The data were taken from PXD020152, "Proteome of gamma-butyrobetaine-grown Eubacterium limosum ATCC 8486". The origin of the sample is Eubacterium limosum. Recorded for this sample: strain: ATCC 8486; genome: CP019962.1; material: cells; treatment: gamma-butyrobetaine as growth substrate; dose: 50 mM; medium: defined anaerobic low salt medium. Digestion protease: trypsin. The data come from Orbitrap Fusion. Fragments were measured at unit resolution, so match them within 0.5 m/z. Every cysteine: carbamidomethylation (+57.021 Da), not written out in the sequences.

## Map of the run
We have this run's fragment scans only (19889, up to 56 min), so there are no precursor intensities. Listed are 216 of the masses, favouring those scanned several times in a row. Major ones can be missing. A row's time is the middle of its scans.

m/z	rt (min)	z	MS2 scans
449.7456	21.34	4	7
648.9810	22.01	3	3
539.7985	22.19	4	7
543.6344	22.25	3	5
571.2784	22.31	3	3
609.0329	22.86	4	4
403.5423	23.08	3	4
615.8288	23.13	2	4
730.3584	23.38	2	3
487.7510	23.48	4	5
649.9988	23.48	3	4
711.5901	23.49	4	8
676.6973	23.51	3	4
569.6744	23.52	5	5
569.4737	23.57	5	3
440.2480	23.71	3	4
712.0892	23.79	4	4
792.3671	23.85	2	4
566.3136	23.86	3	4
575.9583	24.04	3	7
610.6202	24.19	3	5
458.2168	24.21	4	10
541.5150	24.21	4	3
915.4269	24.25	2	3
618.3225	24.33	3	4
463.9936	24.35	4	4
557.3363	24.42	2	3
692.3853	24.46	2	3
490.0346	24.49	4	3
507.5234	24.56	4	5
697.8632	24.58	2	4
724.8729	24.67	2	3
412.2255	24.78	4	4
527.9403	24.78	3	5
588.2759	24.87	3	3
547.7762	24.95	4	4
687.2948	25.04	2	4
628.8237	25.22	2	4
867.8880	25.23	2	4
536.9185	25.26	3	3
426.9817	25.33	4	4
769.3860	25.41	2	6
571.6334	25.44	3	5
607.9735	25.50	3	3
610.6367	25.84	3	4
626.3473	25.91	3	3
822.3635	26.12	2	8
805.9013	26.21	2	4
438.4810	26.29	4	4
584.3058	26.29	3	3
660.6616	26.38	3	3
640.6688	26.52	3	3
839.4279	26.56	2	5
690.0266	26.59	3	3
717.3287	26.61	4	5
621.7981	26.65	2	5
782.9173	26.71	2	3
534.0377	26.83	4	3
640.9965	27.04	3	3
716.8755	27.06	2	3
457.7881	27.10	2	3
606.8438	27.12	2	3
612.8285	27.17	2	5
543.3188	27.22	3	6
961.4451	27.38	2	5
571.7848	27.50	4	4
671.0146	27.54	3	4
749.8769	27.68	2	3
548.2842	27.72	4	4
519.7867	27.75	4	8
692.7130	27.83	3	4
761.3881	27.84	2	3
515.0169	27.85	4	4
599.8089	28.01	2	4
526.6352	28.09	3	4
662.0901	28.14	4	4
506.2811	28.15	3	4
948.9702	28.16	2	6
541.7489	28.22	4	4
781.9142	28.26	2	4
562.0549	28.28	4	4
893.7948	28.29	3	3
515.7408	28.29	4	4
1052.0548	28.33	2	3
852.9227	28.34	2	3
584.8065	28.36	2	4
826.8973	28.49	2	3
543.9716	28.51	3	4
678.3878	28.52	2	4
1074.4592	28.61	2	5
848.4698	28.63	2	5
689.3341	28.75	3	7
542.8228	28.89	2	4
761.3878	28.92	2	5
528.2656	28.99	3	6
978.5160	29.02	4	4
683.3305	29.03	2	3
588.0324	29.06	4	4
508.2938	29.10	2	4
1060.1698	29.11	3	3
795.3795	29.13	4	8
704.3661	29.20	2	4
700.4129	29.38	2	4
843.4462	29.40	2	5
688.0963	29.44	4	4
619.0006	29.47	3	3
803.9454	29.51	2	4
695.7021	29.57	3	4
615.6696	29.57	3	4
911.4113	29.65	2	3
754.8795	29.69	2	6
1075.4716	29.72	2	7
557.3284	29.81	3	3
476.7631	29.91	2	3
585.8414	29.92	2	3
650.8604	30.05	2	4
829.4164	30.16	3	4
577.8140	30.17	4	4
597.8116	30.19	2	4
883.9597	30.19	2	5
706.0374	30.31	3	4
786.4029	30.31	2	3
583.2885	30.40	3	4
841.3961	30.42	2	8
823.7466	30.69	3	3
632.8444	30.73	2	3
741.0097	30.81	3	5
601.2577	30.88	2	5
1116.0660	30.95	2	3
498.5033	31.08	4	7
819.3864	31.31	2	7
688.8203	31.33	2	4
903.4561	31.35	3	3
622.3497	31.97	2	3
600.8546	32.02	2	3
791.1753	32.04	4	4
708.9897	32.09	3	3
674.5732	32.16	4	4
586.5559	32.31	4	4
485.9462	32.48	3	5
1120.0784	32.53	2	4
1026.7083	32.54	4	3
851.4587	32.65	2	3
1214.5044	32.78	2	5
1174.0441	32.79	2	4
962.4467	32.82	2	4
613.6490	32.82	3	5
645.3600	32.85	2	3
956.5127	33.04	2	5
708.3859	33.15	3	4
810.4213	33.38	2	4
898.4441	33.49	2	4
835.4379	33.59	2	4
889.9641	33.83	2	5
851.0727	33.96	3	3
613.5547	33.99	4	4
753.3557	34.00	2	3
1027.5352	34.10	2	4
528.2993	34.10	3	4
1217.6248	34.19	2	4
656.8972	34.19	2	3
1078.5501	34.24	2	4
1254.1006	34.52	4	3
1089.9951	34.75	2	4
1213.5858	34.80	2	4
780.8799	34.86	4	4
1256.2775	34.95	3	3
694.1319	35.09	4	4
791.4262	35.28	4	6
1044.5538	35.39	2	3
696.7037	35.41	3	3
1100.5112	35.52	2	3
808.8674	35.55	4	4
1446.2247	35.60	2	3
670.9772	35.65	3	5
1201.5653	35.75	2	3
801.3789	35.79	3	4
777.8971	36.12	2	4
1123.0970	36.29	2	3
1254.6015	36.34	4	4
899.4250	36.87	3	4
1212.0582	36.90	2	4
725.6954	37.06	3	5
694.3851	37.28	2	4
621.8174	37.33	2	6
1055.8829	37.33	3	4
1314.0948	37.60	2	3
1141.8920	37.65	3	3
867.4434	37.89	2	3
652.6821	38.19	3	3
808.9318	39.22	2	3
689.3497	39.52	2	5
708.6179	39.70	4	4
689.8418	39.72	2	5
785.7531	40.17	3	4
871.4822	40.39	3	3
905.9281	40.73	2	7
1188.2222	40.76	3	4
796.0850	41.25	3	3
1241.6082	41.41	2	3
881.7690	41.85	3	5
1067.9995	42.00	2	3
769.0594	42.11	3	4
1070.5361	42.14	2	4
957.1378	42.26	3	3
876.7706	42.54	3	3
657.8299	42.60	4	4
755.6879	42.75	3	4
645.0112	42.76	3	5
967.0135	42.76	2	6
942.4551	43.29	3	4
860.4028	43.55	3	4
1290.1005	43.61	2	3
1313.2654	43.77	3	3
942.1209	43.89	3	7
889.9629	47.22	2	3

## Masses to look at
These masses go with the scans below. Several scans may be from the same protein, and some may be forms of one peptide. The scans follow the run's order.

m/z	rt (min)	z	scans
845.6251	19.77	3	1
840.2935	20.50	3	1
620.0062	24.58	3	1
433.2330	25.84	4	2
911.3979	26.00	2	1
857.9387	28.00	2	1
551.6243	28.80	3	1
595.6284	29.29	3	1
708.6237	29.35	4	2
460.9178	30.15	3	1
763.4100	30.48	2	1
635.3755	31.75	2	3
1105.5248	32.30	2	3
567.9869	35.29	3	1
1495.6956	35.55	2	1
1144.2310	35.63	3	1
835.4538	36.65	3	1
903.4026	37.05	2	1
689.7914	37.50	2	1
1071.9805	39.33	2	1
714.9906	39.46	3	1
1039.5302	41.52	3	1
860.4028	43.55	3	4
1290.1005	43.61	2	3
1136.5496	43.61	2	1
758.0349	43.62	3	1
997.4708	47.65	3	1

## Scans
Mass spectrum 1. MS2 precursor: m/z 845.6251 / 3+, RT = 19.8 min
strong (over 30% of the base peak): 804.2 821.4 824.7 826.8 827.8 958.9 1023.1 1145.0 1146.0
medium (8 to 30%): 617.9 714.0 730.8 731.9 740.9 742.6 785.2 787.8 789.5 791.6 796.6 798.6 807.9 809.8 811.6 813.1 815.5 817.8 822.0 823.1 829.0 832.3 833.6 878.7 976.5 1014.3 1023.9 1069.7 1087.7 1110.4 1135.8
Top hit: M[Oxidation]VDEENCTHDCSTCGSDCADR - 90%
Source protein: Iron-sulfur cluster carrier protein (B2M23_16630, A0AAC9QWX4)
Fragment matches: y14 2+ 821.4, y17 2+ 1023.1, y19 2+ 1145.0, b13 2+ 798.6, y18 2+ or b18 2+ 1087.7

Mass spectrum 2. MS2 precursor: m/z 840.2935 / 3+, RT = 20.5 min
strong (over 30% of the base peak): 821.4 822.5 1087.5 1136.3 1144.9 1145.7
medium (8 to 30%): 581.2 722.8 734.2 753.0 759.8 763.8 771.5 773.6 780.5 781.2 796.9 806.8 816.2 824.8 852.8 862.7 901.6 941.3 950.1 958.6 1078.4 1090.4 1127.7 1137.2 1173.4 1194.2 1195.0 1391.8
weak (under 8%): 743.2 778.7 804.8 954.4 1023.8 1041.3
Top hit: MVDEENCTHDCSTCGSDCADR - 99%
Source protein: Iron-sulfur cluster carrier protein (B2M23_16630, A0AAC9QWX4)
Fragment matches: y7 780.5, y14 2+ 821.4, y15 2+ 901.6, y16 2+ 958.6, y18 2+ 1087.5, y19 2+ 1144.9, y20 3+ 796.9, b11 1391.8, y19-H2O 2+ 1136.3

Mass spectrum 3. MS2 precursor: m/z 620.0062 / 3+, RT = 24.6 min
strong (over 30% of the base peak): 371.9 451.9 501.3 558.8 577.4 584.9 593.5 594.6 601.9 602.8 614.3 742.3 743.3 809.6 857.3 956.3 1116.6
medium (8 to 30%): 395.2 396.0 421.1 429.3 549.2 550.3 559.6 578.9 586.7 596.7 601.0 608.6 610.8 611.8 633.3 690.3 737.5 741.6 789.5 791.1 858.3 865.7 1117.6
Top hit: KLTHLPVIVDPSHGCGK - 99%
Source protein: Phospho-2-dehydro-3-deoxyheptonate aldolase (aroF_1, A0A6N3FU46)
Fragment matches: y4 421.1, y7 742.3, y7 2+ 371.9, y8 857.3, y8 2+ 429.3, y9 956.3, y11 2+ 584.9, y12 2+ 633.3, y16 2+ 865.7, y16 3+ 577.4, b5 593.5, b7 789.5, b7 2+ 395.2, b8 2+ 451.9, b9 2+ 501.3, b10 1116.6, b10 2+ 558.8, b6 or y13 2+ 690.3, prec-H2O 3+ 614.3, y7 iso1 743.3, y8 iso1 858.3, b10 iso1 1117.6

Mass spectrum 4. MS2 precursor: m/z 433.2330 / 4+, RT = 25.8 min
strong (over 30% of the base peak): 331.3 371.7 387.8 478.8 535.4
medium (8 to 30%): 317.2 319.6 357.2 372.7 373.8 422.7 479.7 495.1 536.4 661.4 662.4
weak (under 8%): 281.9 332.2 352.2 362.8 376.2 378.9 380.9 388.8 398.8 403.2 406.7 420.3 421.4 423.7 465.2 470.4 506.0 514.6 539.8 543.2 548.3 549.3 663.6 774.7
Relative to scan 3, this peptide measures about 128.09 Da lighter. Shared peaks include scan 3's y7 2+. Moved by the same mass, divided by the ion's charge: that scan's b5 to 465.2 (b4 here), b7 to 661.4 (b6 here), b7 2+ to 331.3 (b6 2+ here), b8 2+ to 387.8 (b7 2+ here), b10 2+ to 495.1 (b9 2+ here).
Top hit: LTHLPVIVDPSHGCGK - 99%
Source protein: Phospho-2-dehydro-3-deoxyheptonate aldolase (aroF_1, A0A6N3FU46)
Fragment matches: y7 2+ 371.7, y9 2+ 478.8, y9 3+ 319.6, y10 2+ 535.4, y10 3+ 357.2, y12 3+ 422.7, b3 352.2, b4 465.2, b6 661.4, b6 2+ 331.3, b7 774.7, b7 2+ 387.8, b9 2+ 495.1, b6 iso1 662.4

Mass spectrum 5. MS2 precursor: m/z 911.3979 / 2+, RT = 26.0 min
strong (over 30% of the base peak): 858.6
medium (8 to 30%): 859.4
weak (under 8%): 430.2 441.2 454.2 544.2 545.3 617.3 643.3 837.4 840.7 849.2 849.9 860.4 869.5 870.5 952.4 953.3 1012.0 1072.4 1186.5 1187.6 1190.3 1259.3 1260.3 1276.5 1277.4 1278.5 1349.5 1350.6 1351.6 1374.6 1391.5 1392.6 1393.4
Top hit: EGM[Oxidation]DFFPLSVDYEEK - 60%
Source protein: Polyribonucleotide nucleotidyltransferase (pnp, A0AAC9QWQ6), if the peptide is right
Fragment matches: y7 869.5, y7 iso1 870.5

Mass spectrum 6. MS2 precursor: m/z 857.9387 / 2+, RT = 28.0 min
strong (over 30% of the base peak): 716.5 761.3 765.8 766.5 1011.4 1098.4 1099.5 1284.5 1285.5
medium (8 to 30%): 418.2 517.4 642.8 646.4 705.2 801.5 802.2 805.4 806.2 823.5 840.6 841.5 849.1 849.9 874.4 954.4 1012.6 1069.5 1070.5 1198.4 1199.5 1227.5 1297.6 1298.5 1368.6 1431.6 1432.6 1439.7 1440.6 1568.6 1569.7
Top hit: IAVFGESHIDEVAAEK - 99%
Source protein: Iron-sulfur cluster carrier protein (B2M23_16630, A0AAC9QWX4)
Fragment matches: y4 418.2, y5 517.4, y6 646.4, y7 761.3, y8 874.4, y9 1011.4, y10 1098.4, y11 1227.5, y12 1284.5, y12 2+ 642.8, y13 1431.6, y13 2+ 716.5, y14 2+ 765.8, y15 2+ 801.5, b8 841.5, b9 954.4, b10 1069.5, b11 1198.4, b12 1297.6, b13 1368.6, b14 1439.7, b15 1568.6, prec-H2O 2+ 849.1, prec-NH3 2+ 849.9, y9 iso1 1012.6, b10 iso1 1070.5, y10 iso1 1099.5, b11 iso1 1199.5, y12 iso1 1285.5, b12 iso1 1298.5, y13 iso1 1432.6, b14 iso1 1440.6, b15 iso1 1569.7

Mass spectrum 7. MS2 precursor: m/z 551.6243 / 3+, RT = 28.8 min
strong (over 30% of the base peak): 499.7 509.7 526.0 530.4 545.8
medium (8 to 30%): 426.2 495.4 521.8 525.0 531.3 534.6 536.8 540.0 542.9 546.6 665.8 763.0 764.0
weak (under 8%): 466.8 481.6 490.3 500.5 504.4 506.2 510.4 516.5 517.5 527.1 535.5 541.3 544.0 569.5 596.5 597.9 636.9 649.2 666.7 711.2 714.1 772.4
Top hit: KYYVFAVADGLGGHR - 90%
Source protein: Serine/threonine protein phosphatase (B2M23_10045, A0AAC9W2N3)
Fragment matches: y4 426.2, y6 596.5, y14 2+ 763.0, b6 772.4, prec-H2O 3+ 545.8

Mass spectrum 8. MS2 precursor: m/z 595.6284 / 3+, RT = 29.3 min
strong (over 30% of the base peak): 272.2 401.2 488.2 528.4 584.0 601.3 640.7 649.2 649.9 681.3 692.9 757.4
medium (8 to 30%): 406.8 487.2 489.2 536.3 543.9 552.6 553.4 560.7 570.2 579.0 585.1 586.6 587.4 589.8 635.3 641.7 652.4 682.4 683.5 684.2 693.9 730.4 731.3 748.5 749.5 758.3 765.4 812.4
Top hit: M[Oxidation]HILGIMNEEISEPR - 70% / MHILGIM[Oxidation]NEEISEPR - 25%
The site of the modification is ambiguous.
Source protein: Polyribonucleotide nucleotidyltransferase (pnp, A0AAC9QWQ6)
Fragment matches (first sequence): y2 272.2, y3 401.2, y4 488.2, y5 601.3, y6 730.4, y8 2+ 487.2, y9 2+ 552.6, b6 681.3, b7 812.4, b7 2+ 406.8, b9 2+ 528.4, b11 2+ 649.2, b12 2+ 692.9, b13 2+ 757.4, y9-H2O 2+ 543.9, b10-H2O 2+ 584.0, b13-H2O 2+ 748.5, prec-H2O 3+ 589.8, y4 iso1 489.2, b6 iso1 682.4, y6 iso1 731.3

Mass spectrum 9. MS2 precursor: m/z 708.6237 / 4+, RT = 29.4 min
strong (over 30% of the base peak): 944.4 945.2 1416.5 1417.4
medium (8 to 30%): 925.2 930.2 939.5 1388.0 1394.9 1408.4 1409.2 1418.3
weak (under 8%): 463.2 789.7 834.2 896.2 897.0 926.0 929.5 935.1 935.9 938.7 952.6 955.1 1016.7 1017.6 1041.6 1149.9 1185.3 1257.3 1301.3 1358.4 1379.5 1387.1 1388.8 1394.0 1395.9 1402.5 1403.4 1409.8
Top hit: none found

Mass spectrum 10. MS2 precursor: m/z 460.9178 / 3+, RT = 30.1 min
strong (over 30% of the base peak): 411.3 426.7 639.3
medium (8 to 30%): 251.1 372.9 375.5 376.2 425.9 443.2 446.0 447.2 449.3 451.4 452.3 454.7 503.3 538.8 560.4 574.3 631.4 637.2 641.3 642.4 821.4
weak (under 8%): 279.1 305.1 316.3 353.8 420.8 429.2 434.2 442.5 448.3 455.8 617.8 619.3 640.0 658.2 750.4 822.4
Top hit: YGETSVLAIAAASK - 99%
Source protein: Polyribonucleotide nucleotidyltransferase (pnp, A0AAC9QWQ6)
Fragment matches: y3 305.1, y4 376.2, y5 447.2, y6 560.4, y7 631.4, y7 2+ 316.3, y8 2+ 372.9, b6 637.2, b7 750.4, b7 2+ 375.5, b8 821.4, b8 2+ 411.3, b10 2+ 503.3, b11 2+ 538.8, b12 2+ 574.3, b13 2+ 617.8, y5-H2O 429.2, b6-H2O 619.3, y5 iso1 448.3

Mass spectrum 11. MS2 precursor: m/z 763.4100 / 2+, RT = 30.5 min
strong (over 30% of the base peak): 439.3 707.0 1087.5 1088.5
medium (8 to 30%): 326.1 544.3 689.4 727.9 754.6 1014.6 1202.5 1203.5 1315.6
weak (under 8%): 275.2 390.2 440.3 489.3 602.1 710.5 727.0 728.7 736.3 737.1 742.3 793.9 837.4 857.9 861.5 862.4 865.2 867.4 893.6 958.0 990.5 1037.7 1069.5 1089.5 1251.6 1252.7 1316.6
Top hit: LPIDPETASLVDAGK - 99%
Source protein: Iron-sulfur cluster carrier protein (B2M23_16630, A0AAC9QWX4)
Fragment matches: y3 275.2, y4 390.2, y5 489.3, y7 689.4, y9 861.5, y10 990.5, y11 1087.5, y11 2+ 544.3, y12 1202.5, y13 1315.6, y14 2+ 707.0, b4 439.3, b8 837.4, b10 1037.7, b12 1251.6, y8-H2O 742.3, y11-H2O 1069.5, prec-H2O 2+ 754.6, b4 iso1 440.3, y9 iso1 862.4, y11 iso1 1088.5, y12 iso1 1203.5, b12 iso1 1252.7, y13 iso1 1316.6

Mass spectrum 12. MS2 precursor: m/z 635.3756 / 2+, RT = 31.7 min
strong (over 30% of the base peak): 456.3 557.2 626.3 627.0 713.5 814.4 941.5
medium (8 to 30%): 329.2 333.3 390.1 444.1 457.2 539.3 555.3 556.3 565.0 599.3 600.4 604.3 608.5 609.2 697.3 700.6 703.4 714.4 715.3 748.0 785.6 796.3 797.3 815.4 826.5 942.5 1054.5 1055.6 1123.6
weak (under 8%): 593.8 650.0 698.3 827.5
Top hit: NTLDISAVPVLK - 99%
Source protein: Phospho-2-dehydro-3-deoxyheptonate aldolase (aroF_1, A0A6N3FU46)
Fragment matches: y4 456.3, y5 555.3, y7 713.5, y8 826.5, y9 941.5, y10 1054.5, b3 329.2, b4 444.1, b5 557.2, b8 814.4, b11 1123.6, b5-H2O 539.3, b7-H2O 697.3, b8-H2O 796.3, b8-NH3 797.3, y4 iso1 457.2, y5 iso1 556.3, y7 iso1 714.4, b8 iso1 815.4, y8 iso1 827.5, y9 iso1 942.5, y10 iso1 1055.6

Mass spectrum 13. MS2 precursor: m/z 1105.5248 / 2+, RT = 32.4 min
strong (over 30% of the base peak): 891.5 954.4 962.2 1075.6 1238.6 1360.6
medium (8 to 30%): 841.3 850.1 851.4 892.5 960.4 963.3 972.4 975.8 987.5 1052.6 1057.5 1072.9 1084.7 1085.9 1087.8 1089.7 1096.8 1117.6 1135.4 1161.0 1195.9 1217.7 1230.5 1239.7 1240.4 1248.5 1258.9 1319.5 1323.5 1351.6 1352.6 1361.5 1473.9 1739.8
Top hit: IDIEDDGTIYIASEDGVAADK - 90%
Source protein: Polyribonucleotide nucleotidyltransferase (pnp, A0AAC9QWQ6)
Fragment matches: y9 891.5, y10 962.2, y11 1075.6, y12 1238.6, y13 1351.6, y17 1739.8, b9 972.4, b10 1135.4, b11 1248.5, b12 1319.5, y11-H2O 1057.5, b8-H2O 841.3, b9-H2O 954.4, b11-H2O 1230.5, prec-H2O 2+ 1096.8, y9 iso1 892.5, y10 iso1 963.3, y12 iso1 1239.7, y13 iso1 1352.6

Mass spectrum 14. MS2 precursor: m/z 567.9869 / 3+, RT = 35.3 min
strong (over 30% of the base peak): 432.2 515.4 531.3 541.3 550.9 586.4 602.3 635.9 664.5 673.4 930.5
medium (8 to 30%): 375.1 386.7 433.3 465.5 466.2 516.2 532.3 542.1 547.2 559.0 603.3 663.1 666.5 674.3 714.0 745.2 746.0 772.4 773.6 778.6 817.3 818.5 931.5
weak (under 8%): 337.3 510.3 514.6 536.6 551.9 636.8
Top hit: IVAFQEEIVAAVGVEK - 99%
Source protein: Polyribonucleotide nucleotidyltransferase (pnp, A0AAC9QWQ6)
Fragment matches: y3 375.1, y4 432.2, y5 531.3, y6 602.3, y7 673.4, y7 2+ 337.3, y8 772.4, y8 2+ 386.7, b7 817.3, b8 930.5, b9 2+ 515.4, b10 2+ 550.9, b11 2+ 586.4, b12 2+ 635.9, b13 2+ 664.5, b14 2+ 714.0, b15 2+ 778.6, b5-H2O 541.3, y4 iso1 433.3, b5-H2O iso1 542.1, y6 iso1 603.3, y7 iso1 674.3, y8 iso1 773.6, b8 iso1 931.5

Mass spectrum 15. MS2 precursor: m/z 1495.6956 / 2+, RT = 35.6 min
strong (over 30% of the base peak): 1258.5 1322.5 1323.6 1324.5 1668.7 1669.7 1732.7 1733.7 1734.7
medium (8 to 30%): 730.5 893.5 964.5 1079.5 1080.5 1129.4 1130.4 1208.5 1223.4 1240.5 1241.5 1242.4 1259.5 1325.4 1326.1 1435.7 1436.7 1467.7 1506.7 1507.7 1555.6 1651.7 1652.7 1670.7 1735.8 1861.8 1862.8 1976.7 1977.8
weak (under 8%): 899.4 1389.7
Top hit: VLESNQDLDDEPEAINEDAYANWIVK - 99%
Source protein: Glycine cleavage system H protein (gcvH, A0AAC9QSN4)
Fragment matches: y6 730.5, y7 893.5, y8 964.5, y9 1079.5, y10 1208.5, y11 1322.5, y12 1435.7, y13 1506.7, y15 1732.7, y16 1861.8, y17 1976.7, y24 2+ 1389.7, b8 899.4, b10 1129.4, b11 1258.5, b14 1555.6, b15 1668.7, b11-H2O 1240.5, b11-NH3 1241.5, b15-NH3 1651.7, y9 iso1 1080.5, b10 iso1 1130.4, b11-NH3 iso1 1242.4, b11 iso1 1259.5, y11 iso1 1323.6, y12 iso1 1436.7, b15-NH3 iso1 1652.7, b15 iso1 1669.7, y15 iso1 1733.7, y16 iso1 1862.8, y17 iso1 1977.8

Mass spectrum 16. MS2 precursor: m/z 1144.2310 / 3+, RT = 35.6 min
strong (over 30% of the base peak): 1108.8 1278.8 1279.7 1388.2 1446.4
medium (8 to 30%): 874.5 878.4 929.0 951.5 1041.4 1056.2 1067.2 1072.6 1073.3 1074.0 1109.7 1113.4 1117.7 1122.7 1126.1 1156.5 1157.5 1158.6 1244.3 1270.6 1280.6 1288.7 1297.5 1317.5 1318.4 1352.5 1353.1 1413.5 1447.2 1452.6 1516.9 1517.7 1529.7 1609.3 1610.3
Top hit: VIGQEEAFPSGVLHTGDYPLYYYDLQNNVK as its M+1 isotope - 90%
Source protein: DUF3089 domain-containing protein (B2M23_15495, A0AAC9QWA6)
Fragment matches: y9 1156.5, y12 1529.7, y18 2+ 1108.8, y19 2+ 1158.6, y22 2+ 1278.8, y23 2+ 1352.5, y25 2+ 1452.6, y26 2+ 1516.9, y28 2+ 1609.3, b8 874.5, b18 2+ 951.5, b20 2+ 1056.2, b10-NH3 1041.4, y9 iso1 1157.5

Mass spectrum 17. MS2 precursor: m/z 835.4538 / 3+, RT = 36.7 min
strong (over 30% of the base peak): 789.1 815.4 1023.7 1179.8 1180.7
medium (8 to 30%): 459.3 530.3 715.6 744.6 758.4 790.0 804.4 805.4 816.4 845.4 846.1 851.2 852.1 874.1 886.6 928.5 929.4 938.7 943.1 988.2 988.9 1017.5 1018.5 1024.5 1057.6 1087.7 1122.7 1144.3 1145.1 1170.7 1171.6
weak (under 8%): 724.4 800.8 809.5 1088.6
Top hit: IFETEIAGRPFSVEIGEVAQLAK - 99%
Source protein: Polyribonucleotide nucleotidyltransferase (pnp, A0AAC9QWQ6)
Fragment matches: y4 459.3, y5 530.3, y7 758.4, y8 815.4, y9 928.5, y10 1057.6, y14 2+ 744.6, y16 2+ 851.2, y17 2+ 886.6, y18 2+ 943.1, y21 2+ 1122.7, b7 804.4, b9 1017.5, b13 2+ 724.4, b14 2+ 789.1, b15 2+ 845.4, b16 2+ 874.1, b17 2+ 938.7, b18 2+ 988.2, b19 2+ 1023.7, b20 2+ 1087.7, b21 2+ 1144.3, b22 2+ 1179.8, b13-H2O 2+ 715.6, b22-H2O 2+ 1170.7, y8 iso1 816.4, y9 iso1 929.4, b9 iso1 1018.5

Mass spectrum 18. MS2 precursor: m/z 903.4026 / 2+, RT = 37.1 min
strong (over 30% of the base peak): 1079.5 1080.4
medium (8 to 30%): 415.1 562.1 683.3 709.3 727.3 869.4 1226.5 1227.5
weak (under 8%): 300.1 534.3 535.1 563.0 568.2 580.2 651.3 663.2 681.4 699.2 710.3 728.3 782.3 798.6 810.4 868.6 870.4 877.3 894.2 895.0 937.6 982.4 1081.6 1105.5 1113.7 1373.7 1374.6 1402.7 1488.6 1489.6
Top hit: EGMDFFPLSVDYEEK - 99%
Source protein: Polyribonucleotide nucleotidyltransferase (pnp, A0AAC9QWQ6)
Fragment matches: y4 568.2, y5 683.3, y6 782.3, y7 869.4, y8 982.4, y9 1079.5, y10 1226.5, y11 1373.7, y12 1488.6, y13 2+ 810.4, b5 580.2, b6 727.3, b8 937.6, b3-H2O 300.1, b4-H2O 415.1, b5-H2O 562.1, b6-H2O 709.3, b10-H2O 1105.5, a6 699.2, b5-H2O iso1 563.0, b6 iso1 728.3, y7 iso1 870.4, y9 iso1 1080.4, y10 iso1 1227.5, y11 iso1 1374.6, y12 iso1 1489.6

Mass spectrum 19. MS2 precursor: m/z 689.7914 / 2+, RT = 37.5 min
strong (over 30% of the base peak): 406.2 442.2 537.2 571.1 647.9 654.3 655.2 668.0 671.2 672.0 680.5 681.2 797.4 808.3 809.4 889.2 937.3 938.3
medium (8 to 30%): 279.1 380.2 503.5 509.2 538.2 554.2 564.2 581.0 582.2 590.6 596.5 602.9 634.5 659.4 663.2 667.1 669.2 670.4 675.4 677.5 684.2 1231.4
Top hit: SDSYEILEYME - 99%
Source protein: Uncharacterized protein (B2M23_09970, A0AAC9W2M8)
Fragment matches: y2 279.1, y3 442.2, y4 571.1, y5 684.2, y6 797.4, b5 582.2, b7 808.3, b8 937.3, b10 1231.4, b5-H2O 564.2, prec-H2O 2+ 680.5, b7 iso1 809.4, b8 iso1 938.3

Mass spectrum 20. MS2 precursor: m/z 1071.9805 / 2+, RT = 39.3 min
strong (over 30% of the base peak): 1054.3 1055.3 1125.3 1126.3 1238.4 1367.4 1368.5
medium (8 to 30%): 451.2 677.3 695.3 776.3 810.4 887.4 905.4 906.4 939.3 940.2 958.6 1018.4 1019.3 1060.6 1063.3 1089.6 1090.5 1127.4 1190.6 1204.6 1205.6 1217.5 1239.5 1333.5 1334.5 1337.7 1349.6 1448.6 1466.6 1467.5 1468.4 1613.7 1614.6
Top hit: MGDILFVELADEDDEFER - 99%
Source protein: Glycine cleavage system H protein (gcvH, A0AAC9QSN4)
Fragment matches: y3 451.2, y5 695.3, y6 810.4, y7 939.3, y8 1054.3, y9 1125.3, y10 1238.4, y11 1367.4, y12 1466.6, y13 1613.7, b6 677.3, b7 776.3, b8 905.4, b9 1018.4, b10 1089.6, b11 1204.6, b12 1333.5, b13 1448.6, y11-H2O 1349.6, b8-H2O 887.4, b8 iso1 906.4, y7 iso1 940.2, b9 iso1 1019.3, y8 iso1 1055.3, b10 iso1 1090.5, y9 iso1 1126.3, b11 iso1 1205.6, y10 iso1 1239.5, b12 iso1 1334.5, y11 iso1 1368.5

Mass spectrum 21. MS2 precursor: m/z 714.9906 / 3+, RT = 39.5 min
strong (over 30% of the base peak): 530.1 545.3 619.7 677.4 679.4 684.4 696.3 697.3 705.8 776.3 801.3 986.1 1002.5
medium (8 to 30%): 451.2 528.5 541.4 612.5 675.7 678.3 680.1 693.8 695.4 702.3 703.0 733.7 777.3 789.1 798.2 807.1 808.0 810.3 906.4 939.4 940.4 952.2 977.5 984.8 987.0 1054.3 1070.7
The same neutral mass as scan 20, at another charge and at about the same time. Shared peaks include that scan's b6, b7, y3, y5, y6, y7 and y8.
Top hit: MGDILFVELADEDDEFER - 99%
Source protein: Glycine cleavage system H protein (gcvH, A0AAC9QSN4)
Fragment matches: y3 451.2, y5 695.4, y6 810.3, y7 939.4, y8 1054.3, y10 2+ 619.7, y11 2+ 684.4, y12 2+ 733.7, b5 530.1, b6 677.4, b7 776.3, b10 2+ 545.3, b17 2+ 984.8, b7 iso1 777.3

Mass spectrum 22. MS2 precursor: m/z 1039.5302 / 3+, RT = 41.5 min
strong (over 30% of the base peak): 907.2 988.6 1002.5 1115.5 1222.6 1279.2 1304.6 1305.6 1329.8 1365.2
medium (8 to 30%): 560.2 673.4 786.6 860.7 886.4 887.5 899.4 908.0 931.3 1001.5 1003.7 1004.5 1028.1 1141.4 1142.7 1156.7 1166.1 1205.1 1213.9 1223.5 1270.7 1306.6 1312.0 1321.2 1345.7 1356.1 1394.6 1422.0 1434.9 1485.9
Top hit: TEVVEHFGELYPEQLN[Deamidated]DIDTILTALQK - 95%
Source protein: Polyribonucleotide nucleotidyltransferase (pnp, A0AAC9QWQ6)
Fragment matches: y5 560.2, y6 673.4, y7 786.6, y9 1002.5, y10 1115.5, y12 1345.7, y16 2+ 907.2, y17 2+ 988.6, y24 2+ 1394.6, b8 899.4, b10 1141.4, b11 1304.6, b15 2+ 886.4, b17 2+ 1001.5, b20 2+ 1166.1, b21 2+ 1222.6, b22 2+ 1279.2, b23 2+ 1329.8, b24 2+ 1365.2, b25 2+ 1422.0, b26 2+ 1485.9, b24-H2O 2+ 1356.1, b11 iso1 1305.6

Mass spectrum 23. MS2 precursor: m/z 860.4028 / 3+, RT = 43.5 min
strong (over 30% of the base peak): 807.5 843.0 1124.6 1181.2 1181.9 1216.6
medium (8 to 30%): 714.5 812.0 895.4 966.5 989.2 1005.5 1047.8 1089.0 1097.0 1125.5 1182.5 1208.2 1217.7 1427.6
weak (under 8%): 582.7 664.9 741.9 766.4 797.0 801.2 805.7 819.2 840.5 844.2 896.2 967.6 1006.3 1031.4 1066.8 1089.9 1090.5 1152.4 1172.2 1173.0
Top hit: VQITDDEGIEDLVDAAEYEAAIAE - 60%
Source protein: Glycine cleavage system H protein (gcvH, A0AAC9QSN4), if the peptide is right
Fragment matches: y7 766.4, y8 895.4, y9 966.5, y11 1152.4, b7 801.2, b12 2+ 664.9, b13 1427.6, b13 2+ 714.5, b15 2+ 807.5, b16 2+ 843.0, b18 2+ 989.2, b20 2+ 1089.0, b21 2+ 1124.6, b22 2+ 1181.2, b23 2+ 1216.6, b8-H2O 840.5, b22-H2O 2+ 1172.2, y9 iso1 967.6

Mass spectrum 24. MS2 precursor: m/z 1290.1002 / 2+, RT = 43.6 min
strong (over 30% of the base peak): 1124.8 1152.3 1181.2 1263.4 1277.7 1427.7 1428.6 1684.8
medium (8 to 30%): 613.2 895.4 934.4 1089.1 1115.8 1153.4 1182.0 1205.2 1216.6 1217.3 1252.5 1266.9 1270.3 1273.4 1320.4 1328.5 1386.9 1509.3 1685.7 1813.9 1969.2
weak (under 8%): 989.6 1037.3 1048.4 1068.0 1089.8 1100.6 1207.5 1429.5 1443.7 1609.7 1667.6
Top hit: VQITDDEGIEDLVDAAEYEAAIAE - 90%
Source protein: Glycine cleavage system H protein (gcvH, A0AAC9QSN4)
Fragment matches: y8 895.4, y10 1037.3, y11 1152.3, b10 1100.6, b12 1328.5, b13 1427.7, b16 1684.8, b17 1813.9, b16-NH3 1667.6, y11 iso1 1153.4, b13 iso1 1428.6, b16 iso1 1685.7

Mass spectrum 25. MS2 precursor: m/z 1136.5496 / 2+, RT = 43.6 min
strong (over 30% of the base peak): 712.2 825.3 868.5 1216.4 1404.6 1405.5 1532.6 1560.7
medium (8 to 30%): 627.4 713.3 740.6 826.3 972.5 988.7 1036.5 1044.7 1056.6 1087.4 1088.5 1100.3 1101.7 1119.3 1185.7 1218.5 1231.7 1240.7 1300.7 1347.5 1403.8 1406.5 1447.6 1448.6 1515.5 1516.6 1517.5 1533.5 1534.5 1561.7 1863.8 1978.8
Top hit: LAILTDIQGMEDFLGDMDFK - 99%
Source protein: Polyribonucleotide nucleotidyltransferase (pnp, A0AAC9QWQ6)
Fragment matches: y6 712.2, y7 825.3, y8 972.5, y9 1087.4, y10 1216.4, y11 1347.5, y12 1404.6, y13 1532.6, y18 2+ 1044.7, b6 627.4, b7 740.6, b8 868.5, b10 1056.6, b11 1185.7, b12 1300.7, b13 1447.6, b14 1560.7, b17 1863.8, b18 1978.8, y13-NH3 1515.5, y6 iso1 713.3, y7 iso1 826.3, y9 iso1 1088.5, y12 iso1 1405.5, b13 iso1 1448.6, y13-NH3 iso1 1516.6, y13 iso1 1533.5, b14 iso1 1561.7

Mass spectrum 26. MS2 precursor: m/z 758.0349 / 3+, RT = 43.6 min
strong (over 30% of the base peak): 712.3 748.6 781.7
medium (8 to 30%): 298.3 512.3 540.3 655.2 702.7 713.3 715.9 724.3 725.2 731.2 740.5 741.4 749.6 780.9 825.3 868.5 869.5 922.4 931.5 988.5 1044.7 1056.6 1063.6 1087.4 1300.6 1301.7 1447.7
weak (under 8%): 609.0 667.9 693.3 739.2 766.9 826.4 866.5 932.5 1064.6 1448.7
The same neutral mass as scan 25, in a different charge state and at about the same time. The peaks in common include scan 25's b8, b10, b12, b13, y6, y7, y9 and y18 2+.
Top hit: LAILTDIQGMEDFLGDMDFK - 99%
Source protein: Polyribonucleotide nucleotidyltransferase (pnp, A0AAC9QWQ6)
Fragment matches: y4 540.3, y5 655.2, y6 712.3, y7 825.3, y9 1087.4, y10 2+ 609.0, y12 2+ 702.7, y13 2+ 766.9, y16 2+ 931.5, y18 2+ 1044.7, b3 298.3, b5 512.3, b7 740.5, b8 868.5, b10 1056.6, b12 1300.6, b13 1447.7, b13 2+ 724.3, b14 2+ 780.9, b19 2+ 1063.6, y16-H2O 2+ 922.4, y6 iso1 713.3, b7 iso1 741.4, y7 iso1 826.4, b8 iso1 869.5, b12 iso1 1301.7, b13 iso1 1448.7

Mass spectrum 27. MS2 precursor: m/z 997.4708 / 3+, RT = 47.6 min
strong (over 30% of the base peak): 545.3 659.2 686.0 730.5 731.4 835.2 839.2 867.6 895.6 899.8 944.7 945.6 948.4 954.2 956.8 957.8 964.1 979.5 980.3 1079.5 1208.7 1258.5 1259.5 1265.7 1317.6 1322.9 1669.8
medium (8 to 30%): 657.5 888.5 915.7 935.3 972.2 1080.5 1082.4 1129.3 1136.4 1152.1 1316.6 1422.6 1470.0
The same neutral mass as scan 15, in a different charge state, but 12 min later. The peaks in common include scan 15's b10, b11, y6, y9, y10 and y11.
Top hit: VLESNQDLDDEPEAINEDAYANWIVK - 90%
Source protein: Glycine cleavage system H protein (gcvH, A0AAC9QSN4)
Fragment matches: y4 545.3, y5 659.2, y6 730.5, y9 1079.5, y10 1208.7, y11 1322.9, b10 1129.3, b11 1258.5, b15 2+ 835.2, b17 2+ 956.8, b25 2+ 1422.6, y6 iso1 731.4, y9 iso1 1080.5

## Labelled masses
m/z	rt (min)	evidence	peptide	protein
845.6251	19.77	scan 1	M[Oxidation]VDEENCTHDCSTCGSDCADR	Iron-sulfur cluster carrier protein (A0AAC9QWX4)
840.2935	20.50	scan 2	MVDEENCTHDCSTCGSDCADR	Iron-sulfur cluster carrier protein (A0AAC9QWX4)
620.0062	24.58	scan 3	KLTHLPVIVDPSHGCGK	Phospho-2-dehydro-3-deoxyheptonate aldolase (A0A6N3FU46)
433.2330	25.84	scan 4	LTHLPVIVDPSHGCGK	Phospho-2-dehydro-3-deoxyheptonate aldolase (A0A6N3FU46)
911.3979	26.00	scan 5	EGM[Oxidation]DFFPLSVDYEEK (uncertain)	pnp, if the peptide is right
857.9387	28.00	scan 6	IAVFGESHIDEVAAEK	Iron-sulfur cluster carrier protein (A0AAC9QWX4)
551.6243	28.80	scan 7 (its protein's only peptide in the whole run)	KYYVFAVADGLGGHR	Serine/threonine protein phosphatase (A0AAC9W2N3) (rests on one peptide)
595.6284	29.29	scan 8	M[Oxidation]HILGIMNEEISEPR (site uncertain)	pnp
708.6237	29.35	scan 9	unknown	-
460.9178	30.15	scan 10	YGETSVLAIAAASK	pnp
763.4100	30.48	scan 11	LPIDPETASLVDAGK	Iron-sulfur cluster carrier protein (A0AAC9QWX4)
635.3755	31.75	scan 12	NTLDISAVPVLK	Phospho-2-dehydro-3-deoxyheptonate aldolase (A0A6N3FU46)
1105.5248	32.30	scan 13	IDIEDDGTIYIASEDGVAADK	pnp
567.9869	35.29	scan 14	IVAFQEEIVAAVGVEK	pnp
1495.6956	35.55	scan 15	VLESNQDLDDEPEAINEDAYANWIVK	gcvH
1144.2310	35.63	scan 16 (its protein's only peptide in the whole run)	VIGQEEAFPSGVLHTGDYPLYYYDLQNNVK as its M+1 isotope	DUF3089 domain-containing protein (A0AAC9QWA6) (rests on one peptide)
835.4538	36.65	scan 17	IFETEIAGRPFSVEIGEVAQLAK	pnp
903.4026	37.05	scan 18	EGMDFFPLSVDYEEK	pnp
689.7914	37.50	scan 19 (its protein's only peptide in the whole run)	SDSYEILEYME	Uncharacterized protein (A0AAC9W2M8) (rests on one peptide)
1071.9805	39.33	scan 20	MGDILFVELADEDDEFER	gcvH
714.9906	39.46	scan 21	MGDILFVELADEDDEFER	gcvH
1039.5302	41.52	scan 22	TEVVEHFGELYPEQLN[Deamidated]DIDTILTALQK	pnp
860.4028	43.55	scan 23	VQITDDEGIEDLVDAAEYEAAIAE (uncertain)	gcvH, if the peptide is right
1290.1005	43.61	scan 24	VQITDDEGIEDLVDAAEYEAAIAE	gcvH
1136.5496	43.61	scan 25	LAILTDIQGMEDFLGDMDFK	pnp
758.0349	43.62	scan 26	LAILTDIQGMEDFLGDMDFK	pnp
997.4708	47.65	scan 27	VLESNQDLDDEPEAINEDAYANWIVK	gcvH

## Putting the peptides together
- Scans 1, 2, 6 and 11: 3 peptides of Iron-sulfur cluster carrier protein (B2M23_16630, A0AAC9QWX4). These scans cover residues 1-21, 222-237 and 245-259 of its 278 residues.
- Scans 3, 4 and 12: 3 peptides of Phospho-2-dehydro-3-deoxyheptonate aldolase (aroF_1, A0A6N3FU46). These scans cover residues 197-225 of its 289 residues.
- Scans 8, 10, 13, 14, 17, 18, 22, 25 and 26: 8 peptides of Polyribonucleotide nucleotidyltransferase (pnp, A0AAC9QWQ6). These scans cover residues 3-25, 32-45, 49-63, 212-227, 272-298, 471-490, 527-541 and 583-603 of its 692 residues. Scan 5 may belong here too.
- Scans 15, 20, 21, 24 and 27: 3 peptides of Glycine cleavage system H protein (gcvH, A0AAC9QSN4). These scans cover residues 36-53 and 77-126 of its 126 residues. Scan 23 may belong here too.